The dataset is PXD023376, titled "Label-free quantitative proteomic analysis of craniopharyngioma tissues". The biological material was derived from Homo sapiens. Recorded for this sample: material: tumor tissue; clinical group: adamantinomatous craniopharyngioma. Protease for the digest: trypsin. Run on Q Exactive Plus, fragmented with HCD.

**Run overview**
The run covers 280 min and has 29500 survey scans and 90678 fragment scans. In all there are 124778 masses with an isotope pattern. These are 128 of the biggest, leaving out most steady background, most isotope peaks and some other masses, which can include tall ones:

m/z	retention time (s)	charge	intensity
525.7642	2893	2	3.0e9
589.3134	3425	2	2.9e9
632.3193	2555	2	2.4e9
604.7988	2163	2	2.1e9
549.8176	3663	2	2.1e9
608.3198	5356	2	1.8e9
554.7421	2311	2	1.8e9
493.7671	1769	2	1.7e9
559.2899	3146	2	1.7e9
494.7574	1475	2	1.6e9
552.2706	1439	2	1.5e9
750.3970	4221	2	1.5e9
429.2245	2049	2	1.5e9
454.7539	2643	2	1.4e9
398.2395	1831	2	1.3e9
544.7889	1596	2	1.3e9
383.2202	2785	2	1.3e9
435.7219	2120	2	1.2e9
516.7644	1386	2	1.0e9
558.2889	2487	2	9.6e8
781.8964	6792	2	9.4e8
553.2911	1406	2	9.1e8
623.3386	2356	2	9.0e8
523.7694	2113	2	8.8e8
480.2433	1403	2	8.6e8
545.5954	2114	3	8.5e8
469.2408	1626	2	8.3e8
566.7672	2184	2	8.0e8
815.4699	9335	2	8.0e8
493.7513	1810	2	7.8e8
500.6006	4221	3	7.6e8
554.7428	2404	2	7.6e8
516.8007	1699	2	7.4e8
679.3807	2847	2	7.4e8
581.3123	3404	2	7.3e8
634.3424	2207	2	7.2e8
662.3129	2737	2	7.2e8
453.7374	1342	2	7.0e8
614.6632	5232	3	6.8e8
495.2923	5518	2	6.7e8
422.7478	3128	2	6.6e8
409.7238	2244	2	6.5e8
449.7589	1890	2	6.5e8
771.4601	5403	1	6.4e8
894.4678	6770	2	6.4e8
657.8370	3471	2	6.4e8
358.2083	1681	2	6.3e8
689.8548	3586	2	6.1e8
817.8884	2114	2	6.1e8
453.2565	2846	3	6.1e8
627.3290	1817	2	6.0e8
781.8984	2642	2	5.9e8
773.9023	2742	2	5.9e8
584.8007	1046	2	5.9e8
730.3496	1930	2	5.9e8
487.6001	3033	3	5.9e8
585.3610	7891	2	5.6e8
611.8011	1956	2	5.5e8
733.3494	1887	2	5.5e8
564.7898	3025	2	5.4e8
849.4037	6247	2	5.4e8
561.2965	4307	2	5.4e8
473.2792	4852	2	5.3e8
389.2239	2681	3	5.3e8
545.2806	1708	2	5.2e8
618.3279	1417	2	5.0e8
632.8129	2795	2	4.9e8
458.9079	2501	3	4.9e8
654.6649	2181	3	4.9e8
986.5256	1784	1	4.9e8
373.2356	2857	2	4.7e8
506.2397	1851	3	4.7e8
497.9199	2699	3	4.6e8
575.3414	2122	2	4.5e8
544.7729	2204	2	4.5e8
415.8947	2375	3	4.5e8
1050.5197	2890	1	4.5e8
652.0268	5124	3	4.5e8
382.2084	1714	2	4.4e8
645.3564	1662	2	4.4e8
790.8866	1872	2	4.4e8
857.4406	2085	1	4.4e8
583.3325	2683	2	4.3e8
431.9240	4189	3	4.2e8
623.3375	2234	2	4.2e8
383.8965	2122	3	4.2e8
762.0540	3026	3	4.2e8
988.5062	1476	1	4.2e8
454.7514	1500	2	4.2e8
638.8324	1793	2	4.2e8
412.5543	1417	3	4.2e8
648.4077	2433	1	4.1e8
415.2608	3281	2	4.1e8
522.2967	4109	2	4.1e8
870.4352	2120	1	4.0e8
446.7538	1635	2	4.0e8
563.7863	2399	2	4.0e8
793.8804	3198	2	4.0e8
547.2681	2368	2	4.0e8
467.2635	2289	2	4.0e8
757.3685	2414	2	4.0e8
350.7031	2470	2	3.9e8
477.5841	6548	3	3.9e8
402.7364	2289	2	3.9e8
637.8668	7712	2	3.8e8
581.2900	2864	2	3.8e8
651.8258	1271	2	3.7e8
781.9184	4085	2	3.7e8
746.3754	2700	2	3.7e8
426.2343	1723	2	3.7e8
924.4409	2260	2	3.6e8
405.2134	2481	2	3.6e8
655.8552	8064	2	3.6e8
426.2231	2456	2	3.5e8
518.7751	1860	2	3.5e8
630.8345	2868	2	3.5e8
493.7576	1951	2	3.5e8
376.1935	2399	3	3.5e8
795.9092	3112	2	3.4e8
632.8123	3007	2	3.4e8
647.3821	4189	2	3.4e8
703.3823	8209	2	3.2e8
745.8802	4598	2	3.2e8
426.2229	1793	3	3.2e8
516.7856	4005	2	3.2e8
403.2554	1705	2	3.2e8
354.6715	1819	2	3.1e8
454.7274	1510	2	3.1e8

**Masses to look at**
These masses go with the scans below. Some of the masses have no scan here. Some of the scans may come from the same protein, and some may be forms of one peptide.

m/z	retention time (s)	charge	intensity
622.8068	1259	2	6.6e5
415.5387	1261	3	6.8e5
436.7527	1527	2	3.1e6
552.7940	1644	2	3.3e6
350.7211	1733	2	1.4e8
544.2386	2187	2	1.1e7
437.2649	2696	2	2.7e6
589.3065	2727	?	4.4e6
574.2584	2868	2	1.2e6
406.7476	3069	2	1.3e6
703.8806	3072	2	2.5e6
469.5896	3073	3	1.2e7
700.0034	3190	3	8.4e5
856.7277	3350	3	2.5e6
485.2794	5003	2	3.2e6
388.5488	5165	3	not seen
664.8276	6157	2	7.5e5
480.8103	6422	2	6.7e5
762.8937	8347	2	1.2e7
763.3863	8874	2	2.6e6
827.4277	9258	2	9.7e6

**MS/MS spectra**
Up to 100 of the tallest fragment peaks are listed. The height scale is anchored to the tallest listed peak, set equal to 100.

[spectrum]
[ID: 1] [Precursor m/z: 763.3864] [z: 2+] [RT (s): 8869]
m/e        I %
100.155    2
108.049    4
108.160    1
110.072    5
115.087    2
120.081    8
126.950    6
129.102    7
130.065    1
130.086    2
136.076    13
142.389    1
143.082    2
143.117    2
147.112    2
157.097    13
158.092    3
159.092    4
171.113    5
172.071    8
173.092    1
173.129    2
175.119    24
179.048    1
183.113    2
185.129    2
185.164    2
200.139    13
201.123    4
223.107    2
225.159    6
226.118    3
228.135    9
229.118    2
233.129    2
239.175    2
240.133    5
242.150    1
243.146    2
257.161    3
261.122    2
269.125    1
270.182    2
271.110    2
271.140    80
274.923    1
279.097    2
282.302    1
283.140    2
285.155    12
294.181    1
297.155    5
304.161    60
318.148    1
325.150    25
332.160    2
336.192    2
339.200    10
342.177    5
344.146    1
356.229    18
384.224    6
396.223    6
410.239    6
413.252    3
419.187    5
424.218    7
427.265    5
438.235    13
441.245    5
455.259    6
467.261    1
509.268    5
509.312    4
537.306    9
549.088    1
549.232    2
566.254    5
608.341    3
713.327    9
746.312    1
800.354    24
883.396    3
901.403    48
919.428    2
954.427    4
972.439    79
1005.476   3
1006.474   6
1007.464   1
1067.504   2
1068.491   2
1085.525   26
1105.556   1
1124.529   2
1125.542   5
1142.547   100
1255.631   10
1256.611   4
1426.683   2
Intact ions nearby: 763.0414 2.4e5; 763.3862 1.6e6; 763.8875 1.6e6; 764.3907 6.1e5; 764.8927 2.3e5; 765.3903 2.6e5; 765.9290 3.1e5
Annotation: 175.119 = y1 | 304.161 = y2 | 419.187 = y3 | 566.254 = y4 | 713.327 = y5 | 800.354 = y6 | 901.403 = y7 | 972.439 = y8 | 1085.525 = y9 | 1142.547 = y10 | 1255.631 = y11 | 1426.683 = y13 | 157.097 = b2 | 271.140 = b3 | 384.224 = b4 | 441.245 = b5 | 158.092 = y1-NH3 | 549.232 = y4-NH3 | 883.396 = y7-H2O | 954.427 = y8-H2O | 1067.504 = y9-H2O | 1068.491 = y9-NH3 | 1124.529 = y10-H2O | 424.218 = b5-NH3 | 537.306 = b6-NH3 | 608.341 = b7-NH3 | 129.102 = a2 | 243.146 = a3 | 356.229 = a4 | 413.252 = a5 | 143.117 = internal LG-CO | 171.113 = internal LG | 172.071 = internal GN | 173.092 = internal AT | 185.129 = internal LA | 200.139 = internal NL-CO | 228.135 = internal NL | 242.150 = internal GLA | 285.155 = internal GNL | 342.177 = internal GNLG | 120.081 = imm F
Putative IDs: {"VGNLGLATSFFN[+0.9840]ER": "99%"}
Source protein: ATP-dependent RNA helicase DDX3X (DDX3X, O00571)

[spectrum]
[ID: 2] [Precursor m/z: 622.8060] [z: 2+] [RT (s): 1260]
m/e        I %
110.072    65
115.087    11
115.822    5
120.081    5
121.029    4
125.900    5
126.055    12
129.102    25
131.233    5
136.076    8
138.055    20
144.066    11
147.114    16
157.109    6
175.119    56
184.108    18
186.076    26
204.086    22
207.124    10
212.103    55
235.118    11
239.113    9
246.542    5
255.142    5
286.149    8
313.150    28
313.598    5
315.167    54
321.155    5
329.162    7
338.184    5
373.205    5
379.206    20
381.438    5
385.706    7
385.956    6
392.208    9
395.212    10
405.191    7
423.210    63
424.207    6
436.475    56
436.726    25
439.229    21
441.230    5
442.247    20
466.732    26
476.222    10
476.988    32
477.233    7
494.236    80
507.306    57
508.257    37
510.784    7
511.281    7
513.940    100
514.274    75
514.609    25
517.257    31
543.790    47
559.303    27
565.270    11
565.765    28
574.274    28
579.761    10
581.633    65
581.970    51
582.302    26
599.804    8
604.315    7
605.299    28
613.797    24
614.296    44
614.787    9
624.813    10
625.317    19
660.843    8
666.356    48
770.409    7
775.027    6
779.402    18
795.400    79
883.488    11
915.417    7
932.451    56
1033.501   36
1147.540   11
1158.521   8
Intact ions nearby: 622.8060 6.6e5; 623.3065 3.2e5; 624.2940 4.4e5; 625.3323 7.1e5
Annotation: 175.119 = y1 | 338.184 = y2 | 439.229 = y3 | 666.356 = y5 | 795.400 = y6 | 932.451 = y7 | 466.732 = y7^2 | 1033.501 = y8 | 517.257 = y8^2 | 1147.540 = y9 | 574.274 = y9^2 | 212.103 = b2 | 313.150 = b3 | 157.109 = y1-H2O | 321.155 = y2-NH3 | 508.257 = y8-H2O^2 | 565.270 = y9-H2O^2 | 565.765 = y9-NH3^2 | 184.108 = a2 | 613.797 = p-H2O^2 | 614.296 = p-NH3^2 | 494.236 = internal HENL | 110.072 = imm H | 136.076 = imm Y
Putative IDs: {"PNTHENLTYR": "99%"}
Source protein: Plectin (PLEC, Q15149)

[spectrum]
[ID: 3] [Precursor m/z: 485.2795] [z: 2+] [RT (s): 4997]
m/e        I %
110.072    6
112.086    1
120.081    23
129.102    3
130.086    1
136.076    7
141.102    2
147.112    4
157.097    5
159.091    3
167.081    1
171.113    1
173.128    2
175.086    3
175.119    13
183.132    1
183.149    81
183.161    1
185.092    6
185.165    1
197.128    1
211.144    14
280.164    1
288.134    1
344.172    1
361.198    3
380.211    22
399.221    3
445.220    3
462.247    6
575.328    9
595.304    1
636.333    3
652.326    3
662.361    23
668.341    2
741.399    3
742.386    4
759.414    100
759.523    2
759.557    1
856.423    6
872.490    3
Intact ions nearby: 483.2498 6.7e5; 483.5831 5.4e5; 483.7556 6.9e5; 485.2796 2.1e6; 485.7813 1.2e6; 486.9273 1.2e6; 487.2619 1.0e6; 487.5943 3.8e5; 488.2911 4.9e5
Annotation: 175.119 = y1 | 361.198 = y2 | 462.247 = y3 | 575.328 = y4 | 662.361 = y5 | 759.414 = y6 | 380.211 = y6^2 | 211.144 = b2 | 344.172 = y2-NH3 | 445.220 = y3-NH3 | 741.399 = y6-H2O | 742.386 = y6-NH3 | 183.149 = a2 | 157.097 = internal PS-CO | 167.081 = internal PS-H2O | 185.092 = internal PS | 288.134 = internal TW | 399.221 = internal PSIT | 112.086 = imm R-NH3 | 159.091 = imm W
Putative IDs: {"PIPSITWR": "99%"}
Source protein: Neural cell adhesion molecule 1 (NCAM1, P13591)

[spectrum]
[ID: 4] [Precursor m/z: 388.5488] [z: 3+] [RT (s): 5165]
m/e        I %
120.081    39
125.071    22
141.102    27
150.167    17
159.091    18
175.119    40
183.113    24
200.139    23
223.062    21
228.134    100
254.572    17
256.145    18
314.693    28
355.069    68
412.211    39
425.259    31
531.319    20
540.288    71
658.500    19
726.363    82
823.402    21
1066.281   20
Annotation: 175.119 = y1 | 425.259 = y3 | 540.288 = y4 | 726.363 = y5 | 412.211 = y6^2 | 228.134 = b2 | 200.139 = a2 | 159.091 = imm W
Putative IDs: {"LNIPWN[+0.9840]HIR": "99%"}
Source protein: L-aminoadipate-semialdehyde dehydrogenase-phosphopantetheinyl transferase (AASDHPPT, Q9NRN7)

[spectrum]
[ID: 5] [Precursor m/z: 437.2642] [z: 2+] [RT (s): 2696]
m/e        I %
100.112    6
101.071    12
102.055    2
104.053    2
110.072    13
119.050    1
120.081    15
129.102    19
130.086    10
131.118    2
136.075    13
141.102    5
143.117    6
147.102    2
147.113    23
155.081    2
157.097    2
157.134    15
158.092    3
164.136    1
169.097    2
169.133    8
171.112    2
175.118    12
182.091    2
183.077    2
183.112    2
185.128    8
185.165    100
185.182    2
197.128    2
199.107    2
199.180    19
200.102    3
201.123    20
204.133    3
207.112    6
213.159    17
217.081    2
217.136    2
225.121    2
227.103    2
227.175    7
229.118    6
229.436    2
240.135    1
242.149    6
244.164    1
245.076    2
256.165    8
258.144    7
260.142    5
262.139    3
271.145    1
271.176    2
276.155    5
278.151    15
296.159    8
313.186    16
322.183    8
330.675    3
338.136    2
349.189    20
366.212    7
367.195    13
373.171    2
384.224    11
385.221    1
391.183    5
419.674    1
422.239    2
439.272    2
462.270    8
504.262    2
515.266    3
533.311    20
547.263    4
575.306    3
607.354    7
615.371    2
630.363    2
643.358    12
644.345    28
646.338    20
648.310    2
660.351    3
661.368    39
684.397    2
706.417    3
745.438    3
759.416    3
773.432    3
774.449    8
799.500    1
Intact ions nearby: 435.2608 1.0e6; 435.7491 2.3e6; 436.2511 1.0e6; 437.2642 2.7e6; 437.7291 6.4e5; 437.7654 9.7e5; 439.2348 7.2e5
Annotation: 147.113 = y1 | 278.151 = y2 | 349.189 = y3 | 462.270 = y4 | 533.311 = y5 | 661.368 = y6 | 774.449 = y7 | 213.159 = b2 | 129.102 = y1-H2O | 130.086 = y1-NH3 | 260.142 = y2-H2O | 644.345 = y6-NH3 | 185.165 = a2 | 157.134 = internal AL-CO | 185.128 = internal AL | 200.102 = internal QA | 242.149 = internal IQ | 256.165 = internal ALA | 313.186 = internal IQA | 384.224 = internal QALA | 101.071 = imm Q | 104.053 = imm M
Putative IDs: {"VIQALAMK": "99%"}
Source protein: Leucine-rich PPR motif-containing protein, mitochondrial (LRPPRC, P42704)

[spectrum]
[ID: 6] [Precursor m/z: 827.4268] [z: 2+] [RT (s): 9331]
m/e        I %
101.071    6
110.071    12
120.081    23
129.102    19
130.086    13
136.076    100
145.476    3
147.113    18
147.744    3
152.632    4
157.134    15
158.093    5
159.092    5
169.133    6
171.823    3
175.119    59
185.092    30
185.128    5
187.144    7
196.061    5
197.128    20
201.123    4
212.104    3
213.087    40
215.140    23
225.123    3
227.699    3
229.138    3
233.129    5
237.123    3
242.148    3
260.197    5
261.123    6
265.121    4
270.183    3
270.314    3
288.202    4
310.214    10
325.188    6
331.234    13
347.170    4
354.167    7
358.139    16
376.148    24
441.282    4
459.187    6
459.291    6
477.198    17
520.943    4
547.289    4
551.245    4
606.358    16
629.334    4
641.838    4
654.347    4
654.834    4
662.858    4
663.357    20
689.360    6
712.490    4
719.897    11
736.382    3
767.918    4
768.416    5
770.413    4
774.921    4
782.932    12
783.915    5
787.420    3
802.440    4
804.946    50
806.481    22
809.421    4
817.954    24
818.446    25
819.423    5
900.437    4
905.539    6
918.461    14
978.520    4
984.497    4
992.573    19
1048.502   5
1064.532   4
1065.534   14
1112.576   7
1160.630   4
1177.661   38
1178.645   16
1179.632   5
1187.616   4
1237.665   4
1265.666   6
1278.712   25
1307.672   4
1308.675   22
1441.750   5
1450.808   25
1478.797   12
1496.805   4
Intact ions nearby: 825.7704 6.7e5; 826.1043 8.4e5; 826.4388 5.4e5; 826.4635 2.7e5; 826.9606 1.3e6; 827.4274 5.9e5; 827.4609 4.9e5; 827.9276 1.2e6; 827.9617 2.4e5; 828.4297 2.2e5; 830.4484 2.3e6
Annotation: 147.113 = y1 | 260.197 = y2 | 331.234 = y3 | 459.291 = y4 | 606.358 = y5 | 806.481 = y7 | 905.539 = y8 | 992.573 = y9 | 1177.661 = y11 | 1278.712 = y12 | 1441.750 = y13 | 213.087 = b2 | 376.148 = b3 | 477.198 = b4 | 1048.502 = b10 | 129.102 = y1-H2O | 130.086 = y1-NH3 | 441.282 = y4-H2O | 1160.630 = y11-NH3 | 358.139 = b3-H2O | 459.187 = b4-H2O | 185.092 = a2 | 157.134 = internal AL-CO | 185.128 = internal AL | 201.123 = internal SL | 233.129 = internal PY-CO | 237.123 = internal YT-CO | 261.123 = internal PY | 265.121 = internal YT | 347.170 = internal FQA | 101.071 = imm Q | 120.081 = imm F | 136.076 = imm Y
Putative IDs: {"DPYTGQSVSLFQALK": "99%"}
Source protein: Plectin (PLEC, Q15149)

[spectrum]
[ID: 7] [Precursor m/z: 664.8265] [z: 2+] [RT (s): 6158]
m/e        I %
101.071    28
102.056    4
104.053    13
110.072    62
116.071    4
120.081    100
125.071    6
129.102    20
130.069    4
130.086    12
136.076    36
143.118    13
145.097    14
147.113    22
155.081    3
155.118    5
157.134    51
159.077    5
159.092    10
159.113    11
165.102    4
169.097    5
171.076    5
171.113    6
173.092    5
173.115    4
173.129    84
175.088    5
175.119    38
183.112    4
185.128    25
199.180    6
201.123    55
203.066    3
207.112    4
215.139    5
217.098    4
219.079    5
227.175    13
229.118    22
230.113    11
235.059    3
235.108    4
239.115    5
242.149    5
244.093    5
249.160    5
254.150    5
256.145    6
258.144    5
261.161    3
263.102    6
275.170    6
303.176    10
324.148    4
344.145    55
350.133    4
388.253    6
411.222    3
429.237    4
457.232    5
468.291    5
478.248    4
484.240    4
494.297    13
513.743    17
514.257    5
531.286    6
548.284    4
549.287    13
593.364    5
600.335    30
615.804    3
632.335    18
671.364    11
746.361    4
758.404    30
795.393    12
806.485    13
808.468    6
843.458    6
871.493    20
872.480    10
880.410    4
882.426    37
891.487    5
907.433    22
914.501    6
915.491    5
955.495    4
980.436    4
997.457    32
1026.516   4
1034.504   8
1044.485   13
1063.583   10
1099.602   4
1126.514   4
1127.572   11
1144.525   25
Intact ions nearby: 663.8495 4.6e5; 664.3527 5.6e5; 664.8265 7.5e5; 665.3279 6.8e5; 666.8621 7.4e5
Annotation: 175.119 = y1 | 531.286 = y4 | 632.335 = y5 | 795.393 = y6 | 882.426 = y7 | 997.457 = y8 | 1144.525 = y9 | 185.128 = b2 | 514.257 = y4-NH3 | 980.436 = y8-NH3 | 1126.514 = y9-H2O | 157.134 = a2 | 350.133 = internal FDS | 102.056 = imm E | 120.081 = imm F | 136.076 = imm Y
Putative IDs: {"ALFDSYTNLER": "99%"}
Source protein: Abl interactor 2 (ABI2, Q9NYB9)

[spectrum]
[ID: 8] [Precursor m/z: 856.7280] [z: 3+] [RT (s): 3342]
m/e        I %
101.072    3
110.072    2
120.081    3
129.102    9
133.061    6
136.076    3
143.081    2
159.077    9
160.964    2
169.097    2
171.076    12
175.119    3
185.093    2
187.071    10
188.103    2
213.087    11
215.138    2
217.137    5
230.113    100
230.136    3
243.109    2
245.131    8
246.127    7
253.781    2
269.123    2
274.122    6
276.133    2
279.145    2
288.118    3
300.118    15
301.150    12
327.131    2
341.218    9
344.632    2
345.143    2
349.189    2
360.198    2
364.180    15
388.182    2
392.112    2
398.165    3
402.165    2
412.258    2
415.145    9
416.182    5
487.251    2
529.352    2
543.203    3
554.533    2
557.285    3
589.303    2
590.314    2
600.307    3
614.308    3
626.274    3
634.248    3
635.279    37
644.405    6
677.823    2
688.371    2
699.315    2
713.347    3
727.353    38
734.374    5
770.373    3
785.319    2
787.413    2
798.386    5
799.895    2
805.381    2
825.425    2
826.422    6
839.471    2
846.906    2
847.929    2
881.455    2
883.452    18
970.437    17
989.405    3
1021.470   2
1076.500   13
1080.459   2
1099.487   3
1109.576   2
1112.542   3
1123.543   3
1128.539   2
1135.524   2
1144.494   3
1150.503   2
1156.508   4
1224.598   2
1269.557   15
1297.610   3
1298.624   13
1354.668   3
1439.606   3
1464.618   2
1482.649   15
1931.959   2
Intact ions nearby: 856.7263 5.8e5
Annotation: no assignments
Putative IDs: unknown

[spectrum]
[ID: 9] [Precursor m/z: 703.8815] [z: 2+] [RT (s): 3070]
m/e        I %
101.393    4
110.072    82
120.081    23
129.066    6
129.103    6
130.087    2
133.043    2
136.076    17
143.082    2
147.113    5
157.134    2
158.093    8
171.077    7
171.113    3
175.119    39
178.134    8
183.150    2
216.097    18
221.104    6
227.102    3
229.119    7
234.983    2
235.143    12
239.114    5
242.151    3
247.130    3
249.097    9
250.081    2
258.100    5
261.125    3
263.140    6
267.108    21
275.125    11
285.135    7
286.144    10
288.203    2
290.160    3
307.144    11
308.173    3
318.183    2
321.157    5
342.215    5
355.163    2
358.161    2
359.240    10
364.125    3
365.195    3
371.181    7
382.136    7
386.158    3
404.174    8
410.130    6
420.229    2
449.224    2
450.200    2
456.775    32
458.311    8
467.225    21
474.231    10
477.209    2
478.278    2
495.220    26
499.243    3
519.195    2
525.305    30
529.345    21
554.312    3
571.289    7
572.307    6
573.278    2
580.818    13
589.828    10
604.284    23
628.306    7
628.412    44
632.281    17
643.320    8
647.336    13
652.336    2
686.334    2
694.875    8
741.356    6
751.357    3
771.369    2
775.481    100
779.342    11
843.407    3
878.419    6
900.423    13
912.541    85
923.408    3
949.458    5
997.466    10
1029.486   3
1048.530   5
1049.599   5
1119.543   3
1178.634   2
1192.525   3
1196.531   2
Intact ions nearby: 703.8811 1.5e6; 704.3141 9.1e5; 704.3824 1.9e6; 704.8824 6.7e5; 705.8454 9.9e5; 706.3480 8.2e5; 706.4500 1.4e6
Annotation: 175.119 = y1 | 288.203 = y2 | 359.240 = y3 | 458.311 = y4 | 529.345 = y5 | 628.412 = y6 | 775.481 = y7 | 912.541 = y8 | 456.775 = y8^2 | 1049.599 = y9 | 525.305 = y9^2 | 1178.634 = y10 | 589.828 = y10^2 | 647.336 = y11^2 | 229.119 = b2 | 358.161 = b3 | 495.220 = b4 | 632.281 = b5 | 779.342 = b6 | 878.419 = b7 | 949.458 = b8 | 1048.530 = b9 | 1119.543 = b10 | 158.093 = y1-NH3 | 342.215 = y3-NH3 | 580.818 = y10-H2O^2 | 477.209 = b4-H2O | 467.225 = a4 | 604.284 = a5 | 751.357 = a6 | 694.875 = p-H2O^2 | 171.113 = internal VA | 239.114 = internal EH-CO | 242.151 = internal AVA | 247.130 = internal HH-CO | 249.097 = internal EH-H2O | 267.108 = internal EH | 275.125 = internal HH | 285.135 = internal HF | 318.183 = internal FVA | 364.125 = internal DEH-H2O | 382.136 = internal DEH | 519.195 = internal DEHH | 110.072 = imm H | 120.081 = imm F
Putative IDs: {"IDEHHFVAVALR": "99%"}
Source protein: L-aminoadipate-semialdehyde dehydrogenase-phosphopantetheinyl transferase (AASDHPPT, Q9NRN7)

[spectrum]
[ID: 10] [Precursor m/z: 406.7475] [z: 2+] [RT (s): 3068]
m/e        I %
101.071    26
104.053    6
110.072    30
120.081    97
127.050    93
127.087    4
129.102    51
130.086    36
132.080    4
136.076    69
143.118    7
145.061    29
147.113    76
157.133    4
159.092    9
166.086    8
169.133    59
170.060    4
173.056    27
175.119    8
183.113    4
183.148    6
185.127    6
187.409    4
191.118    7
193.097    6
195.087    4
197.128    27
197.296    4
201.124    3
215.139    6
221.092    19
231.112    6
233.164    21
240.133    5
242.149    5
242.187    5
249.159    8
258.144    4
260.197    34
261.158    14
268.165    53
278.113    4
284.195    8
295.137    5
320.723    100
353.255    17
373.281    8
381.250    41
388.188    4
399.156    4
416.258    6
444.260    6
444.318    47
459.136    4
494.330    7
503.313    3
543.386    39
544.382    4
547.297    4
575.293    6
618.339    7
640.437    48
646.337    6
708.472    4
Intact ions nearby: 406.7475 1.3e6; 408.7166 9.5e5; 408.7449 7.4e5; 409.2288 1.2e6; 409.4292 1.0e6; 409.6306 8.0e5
Annotation: 147.113 = y1 | 260.197 = y2 | 373.281 = y3 | 444.318 = y4 | 543.386 = y5 | 640.437 = y6 | 320.723 = y6^2 | 173.056 = b2 | 129.102 = y1-H2O | 130.086 = y1-NH3 | 242.187 = y2-H2O | 145.061 = a2 | 268.165 = internal PVA | 284.195 = internal VAI | 381.250 = internal PVAI | 494.330 = internal PVAIL
Putative IDs: {"GDPVAILK": "95%"}
Source protein: Ribosome-binding protein 1 (RRBP1, Q9P2E9)

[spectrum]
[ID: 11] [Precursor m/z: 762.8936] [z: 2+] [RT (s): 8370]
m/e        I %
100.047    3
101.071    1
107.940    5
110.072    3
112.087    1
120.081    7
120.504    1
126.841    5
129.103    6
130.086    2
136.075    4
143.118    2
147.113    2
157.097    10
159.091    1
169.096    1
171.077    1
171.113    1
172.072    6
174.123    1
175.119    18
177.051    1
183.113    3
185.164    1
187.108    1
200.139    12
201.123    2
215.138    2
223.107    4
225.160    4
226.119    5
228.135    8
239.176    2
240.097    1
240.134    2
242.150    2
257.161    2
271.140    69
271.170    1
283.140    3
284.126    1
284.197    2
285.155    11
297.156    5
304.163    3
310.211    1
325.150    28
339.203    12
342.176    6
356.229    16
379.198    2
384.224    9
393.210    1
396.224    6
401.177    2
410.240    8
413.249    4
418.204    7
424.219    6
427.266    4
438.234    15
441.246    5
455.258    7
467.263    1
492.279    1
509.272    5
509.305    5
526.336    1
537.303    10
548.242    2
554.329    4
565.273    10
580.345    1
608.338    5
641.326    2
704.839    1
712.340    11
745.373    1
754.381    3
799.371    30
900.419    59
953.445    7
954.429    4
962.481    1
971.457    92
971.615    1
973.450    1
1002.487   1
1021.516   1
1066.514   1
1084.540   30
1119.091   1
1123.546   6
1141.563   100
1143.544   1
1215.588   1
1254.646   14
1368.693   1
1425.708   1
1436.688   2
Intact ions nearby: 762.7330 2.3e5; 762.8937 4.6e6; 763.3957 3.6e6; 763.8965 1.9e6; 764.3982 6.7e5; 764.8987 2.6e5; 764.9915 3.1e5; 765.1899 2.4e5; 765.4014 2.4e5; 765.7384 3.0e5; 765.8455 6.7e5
Against scan 1, the neutral mass is about 0.99 Da lighter. The peaks in common include that scan's b2, b3, b4, b5, y1 and y2. Shifted by that mass: that scan's y3 to 418.204, y4 to 565.273, y5 to 712.340, y6 to 799.371, y7 to 900.419.
Annotation: 175.119 = y1 | 304.163 = y2 | 418.204 = y3 | 565.273 = y4 | 712.340 = y5 | 799.371 = y6 | 900.419 = y7 | 971.457 = y8 | 1084.540 = y9 | 1141.563 = y10 | 1254.646 = y11 | 1368.693 = y12 | 1425.708 = y13 | 157.097 = b2 | 271.140 = b3 | 384.224 = b4 | 441.246 = b5 | 554.329 = b6 | 401.177 = y3-NH3 | 548.242 = y4-NH3 | 953.445 = y8-H2O | 954.429 = y8-NH3 | 1123.546 = y10-H2O | 704.839 = y13-NH3^2 | 424.219 = b5-NH3 | 537.303 = b6-NH3 | 608.338 = b7-NH3 | 129.103 = a2 | 356.229 = a4 | 413.249 = a5 | 526.336 = a6 | 754.381 = p-NH3^2 | 143.118 = internal LG-CO | 171.113 = internal LG | 172.072 = internal GN | 200.139 = internal NL-CO | 228.135 = internal NL | 242.150 = internal GLA | 284.197 = internal LGL | 285.155 = internal GNL | 342.176 = internal GNLG | 112.087 = imm R-NH3 | 120.081 = imm F
Putative IDs: {"VGNLGLATSFFNER": "99%"}
Source protein: ATP-dependent RNA helicase DDX3X (DDX3X, O00571)

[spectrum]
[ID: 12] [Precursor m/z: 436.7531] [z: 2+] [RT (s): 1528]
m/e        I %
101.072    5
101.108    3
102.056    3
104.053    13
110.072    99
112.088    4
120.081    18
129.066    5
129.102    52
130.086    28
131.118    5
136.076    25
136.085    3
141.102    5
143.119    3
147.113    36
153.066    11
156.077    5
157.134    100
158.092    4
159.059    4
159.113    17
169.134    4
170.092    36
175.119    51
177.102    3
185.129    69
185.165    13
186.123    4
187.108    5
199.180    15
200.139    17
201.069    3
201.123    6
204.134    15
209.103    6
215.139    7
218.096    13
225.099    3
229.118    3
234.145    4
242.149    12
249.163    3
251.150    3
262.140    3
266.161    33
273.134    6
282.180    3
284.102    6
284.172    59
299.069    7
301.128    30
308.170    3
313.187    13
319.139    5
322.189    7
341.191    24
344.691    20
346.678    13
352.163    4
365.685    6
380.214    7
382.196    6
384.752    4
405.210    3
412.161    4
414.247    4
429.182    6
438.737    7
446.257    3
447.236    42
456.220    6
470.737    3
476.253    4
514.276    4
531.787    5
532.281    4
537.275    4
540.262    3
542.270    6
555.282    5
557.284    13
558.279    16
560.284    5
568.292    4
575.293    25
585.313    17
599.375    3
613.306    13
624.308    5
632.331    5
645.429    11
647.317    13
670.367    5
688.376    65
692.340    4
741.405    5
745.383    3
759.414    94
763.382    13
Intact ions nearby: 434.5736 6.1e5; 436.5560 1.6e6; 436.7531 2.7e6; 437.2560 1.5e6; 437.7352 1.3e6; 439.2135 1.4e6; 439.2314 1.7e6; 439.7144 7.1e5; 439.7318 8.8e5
Annotation: 147.113 = y1 | 284.172 = y2 | 447.236 = y3 | 575.293 = y4 | 688.376 = y5 | 344.691 = y5^2 | 759.414 = y6 | 380.214 = y6^2 | 185.129 = b2 | 129.102 = y1-H2O | 130.086 = y1-NH3 | 266.161 = y2-H2O | 557.284 = y4-H2O | 157.134 = a2 | 242.149 = internal LQ | 273.134 = internal YH-CO | 301.128 = internal YH | 313.187 = internal ALQ | 476.253 = internal ALQY | 542.270 = internal LQYH | 101.072 = imm Q | 101.108 = imm K | 110.072 = imm H | 136.076 = imm Y
Putative IDs: {"IALQYHK": "99%"}
Source protein: Trans-3-hydroxy-L-proline dehydratase (L3HYPDH, Q96EM0)

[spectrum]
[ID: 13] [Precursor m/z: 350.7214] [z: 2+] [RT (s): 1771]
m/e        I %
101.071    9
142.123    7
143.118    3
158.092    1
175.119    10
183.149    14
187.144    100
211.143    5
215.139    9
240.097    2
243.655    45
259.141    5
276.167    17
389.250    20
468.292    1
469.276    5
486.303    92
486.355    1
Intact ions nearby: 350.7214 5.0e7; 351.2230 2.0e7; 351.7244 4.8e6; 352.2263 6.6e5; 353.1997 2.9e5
Annotation: no assignments
Putative IDs: none found

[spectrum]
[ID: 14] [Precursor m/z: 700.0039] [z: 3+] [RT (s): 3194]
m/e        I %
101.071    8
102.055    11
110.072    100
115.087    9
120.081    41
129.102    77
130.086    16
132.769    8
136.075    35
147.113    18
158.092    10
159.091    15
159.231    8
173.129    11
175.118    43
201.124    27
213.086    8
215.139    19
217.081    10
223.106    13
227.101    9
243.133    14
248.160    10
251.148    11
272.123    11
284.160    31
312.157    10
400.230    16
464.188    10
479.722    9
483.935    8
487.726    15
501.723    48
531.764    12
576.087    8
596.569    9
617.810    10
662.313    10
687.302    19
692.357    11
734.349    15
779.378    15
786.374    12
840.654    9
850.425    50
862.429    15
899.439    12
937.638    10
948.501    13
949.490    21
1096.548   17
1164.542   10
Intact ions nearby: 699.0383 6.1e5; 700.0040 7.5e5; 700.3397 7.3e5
Annotation: 175.118 = y1 | 692.357 = y6 | 779.378 = y7 | 850.425 = y8 | 949.490 = y9 | 1096.548 = y10 | 899.439 = y15^2 | 501.723 = b8^2 | 158.092 = y1-NH3 | 227.101 = b2-NH3 | 215.139 = internal TI | 243.133 = internal IE | 101.071 = imm Q | 102.055 = imm E | 110.072 = imm H | 120.081 = imm F | 136.075 = imm Y | 159.091 = imm W
Putative IDs: {"KDGWSQYHFVASSSTIER": "90%"}
Source protein: Catenin delta-2 (CTNND2, Q9UQB3)

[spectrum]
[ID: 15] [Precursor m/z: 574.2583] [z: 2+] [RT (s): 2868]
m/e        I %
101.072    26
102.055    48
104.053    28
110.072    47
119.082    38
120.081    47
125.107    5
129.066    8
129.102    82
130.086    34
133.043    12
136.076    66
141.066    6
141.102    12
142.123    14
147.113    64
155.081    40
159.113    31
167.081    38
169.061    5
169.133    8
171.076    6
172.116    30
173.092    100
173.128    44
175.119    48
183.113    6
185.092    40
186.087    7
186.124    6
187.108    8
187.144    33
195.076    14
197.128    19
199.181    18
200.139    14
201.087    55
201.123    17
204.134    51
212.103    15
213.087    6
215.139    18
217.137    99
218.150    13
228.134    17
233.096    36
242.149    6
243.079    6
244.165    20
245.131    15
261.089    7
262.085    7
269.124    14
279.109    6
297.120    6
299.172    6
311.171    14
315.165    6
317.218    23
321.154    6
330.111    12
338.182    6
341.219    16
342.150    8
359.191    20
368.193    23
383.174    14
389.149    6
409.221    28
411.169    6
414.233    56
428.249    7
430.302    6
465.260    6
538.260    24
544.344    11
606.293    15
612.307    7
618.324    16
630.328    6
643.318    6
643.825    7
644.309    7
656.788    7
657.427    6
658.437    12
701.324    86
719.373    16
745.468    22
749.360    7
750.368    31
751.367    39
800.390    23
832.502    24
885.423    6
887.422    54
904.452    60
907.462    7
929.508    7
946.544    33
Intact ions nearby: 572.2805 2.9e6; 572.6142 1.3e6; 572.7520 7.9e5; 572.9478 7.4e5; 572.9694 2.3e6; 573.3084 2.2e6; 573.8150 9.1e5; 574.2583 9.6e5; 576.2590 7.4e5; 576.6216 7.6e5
Annotation: 175.119 = y1 | 338.182 = y2 | 409.221 = y3 | 538.260 = y4 | 701.324 = y5 | 800.390 = y6 | 887.422 = y7 | 261.089 = b2 | 321.154 = y2-NH3 | 243.079 = b2-H2O | 330.111 = b3-H2O | 102.055 = a1 | 233.096 = a2 | 104.053 = imm M | 136.076 = imm Y
Putative IDs: {"EMSVYEAYR": "99%"}
Source protein: Plectin (PLEC, Q15149)
Looks chimeric with: MIGQIC[+57.0215]EVAK, 2+, precursor 574.79. Ions: 147.113 = y1 | 218.150 = y2 | 245.131 = b2 | 317.218 = y3 | 606.293 = y5 | 719.373 = y6 | 904.452 = y8

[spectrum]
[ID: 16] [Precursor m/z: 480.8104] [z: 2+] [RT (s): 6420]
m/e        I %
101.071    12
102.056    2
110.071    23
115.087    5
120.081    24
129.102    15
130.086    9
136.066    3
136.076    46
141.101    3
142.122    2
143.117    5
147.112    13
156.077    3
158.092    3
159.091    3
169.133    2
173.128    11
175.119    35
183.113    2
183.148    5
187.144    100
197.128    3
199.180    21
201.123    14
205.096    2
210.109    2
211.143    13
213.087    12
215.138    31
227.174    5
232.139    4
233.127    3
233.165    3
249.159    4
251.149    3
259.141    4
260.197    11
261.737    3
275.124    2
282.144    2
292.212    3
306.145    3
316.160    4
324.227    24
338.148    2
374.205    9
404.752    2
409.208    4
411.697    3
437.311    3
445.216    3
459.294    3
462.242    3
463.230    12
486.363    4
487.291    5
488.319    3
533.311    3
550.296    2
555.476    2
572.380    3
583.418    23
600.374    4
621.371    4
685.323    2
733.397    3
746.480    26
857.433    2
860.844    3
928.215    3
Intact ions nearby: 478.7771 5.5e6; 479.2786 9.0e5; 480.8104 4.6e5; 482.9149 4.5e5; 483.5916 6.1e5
Annotation: 147.112 = y1 | 260.197 = y2 | 486.363 = y4 | 583.418 = y5 | 292.212 = y5^2 | 746.480 = y6 | 215.138 = b2 | 129.102 = y1-H2O | 130.086 = y1-NH3 | 197.128 = b2-H2O | 187.144 = a2 | 183.148 = internal PL-CO | 199.180 = internal LL-CO | 211.143 = internal PL | 227.174 = internal LL | 324.227 = internal PLL | 374.205 = internal LYP | 437.311 = internal PLLI | 487.291 = internal LYPL | 136.076 = imm Y
Putative IDs: {"TLYPLLIK": "95%"}
Source protein: snRNA-activating protein complex subunit 3 (SNAPC3, Q92966)

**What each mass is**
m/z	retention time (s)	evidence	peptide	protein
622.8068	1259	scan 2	PNTHENLTYR	PLEC
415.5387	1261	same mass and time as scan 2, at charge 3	PNTHENLTYR	PLEC
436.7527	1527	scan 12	IALQYHK	L3HYPDH
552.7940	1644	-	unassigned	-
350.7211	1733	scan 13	unassigned	-
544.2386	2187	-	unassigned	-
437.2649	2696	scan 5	VIQALAMK	LRPPRC
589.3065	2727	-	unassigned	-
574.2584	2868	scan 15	EMSVYEAYR	PLEC
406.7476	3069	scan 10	GDPVAILK	RRBP1
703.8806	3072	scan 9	IDEHHFVAVALR	AASDHPPT
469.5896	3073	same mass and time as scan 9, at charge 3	IDEHHFVAVALR	AASDHPPT
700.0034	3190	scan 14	KDGWSQYHFVASSSTIER	CTNND2
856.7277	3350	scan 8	unassigned	-
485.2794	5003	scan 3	PIPSITWR	NCAM1
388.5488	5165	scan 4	LNIPWN[+0.9840]HIR	AASDHPPT
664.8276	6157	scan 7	ALFDSYTNLER	ABI2
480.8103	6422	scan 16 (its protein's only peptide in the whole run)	TLYPLLIK	SNAPC3 (rests on one peptide)
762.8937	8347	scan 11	VGNLGLATSFFNER	DDX3X
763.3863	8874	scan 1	VGNLGLATSFFN[+0.9840]ER	DDX3X
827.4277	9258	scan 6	DPYTGQSVSLFQALK	PLEC

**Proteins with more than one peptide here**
- Scans 2, 6 and 15: 3 peptides of Plectin (PLEC, Q15149). These scans cover residues 3244-3258, 3652-3661 and 4288-4296 of its 4684 residues.
- Scans 4 and 9: 2 peptides of L-aminoadipate-semialdehyde dehydrogenase-phosphopantetheinyl transferase (AASDHPPT, Q9NRN7). These scans cover residues 75-83 and 235-246 of its 309 residues.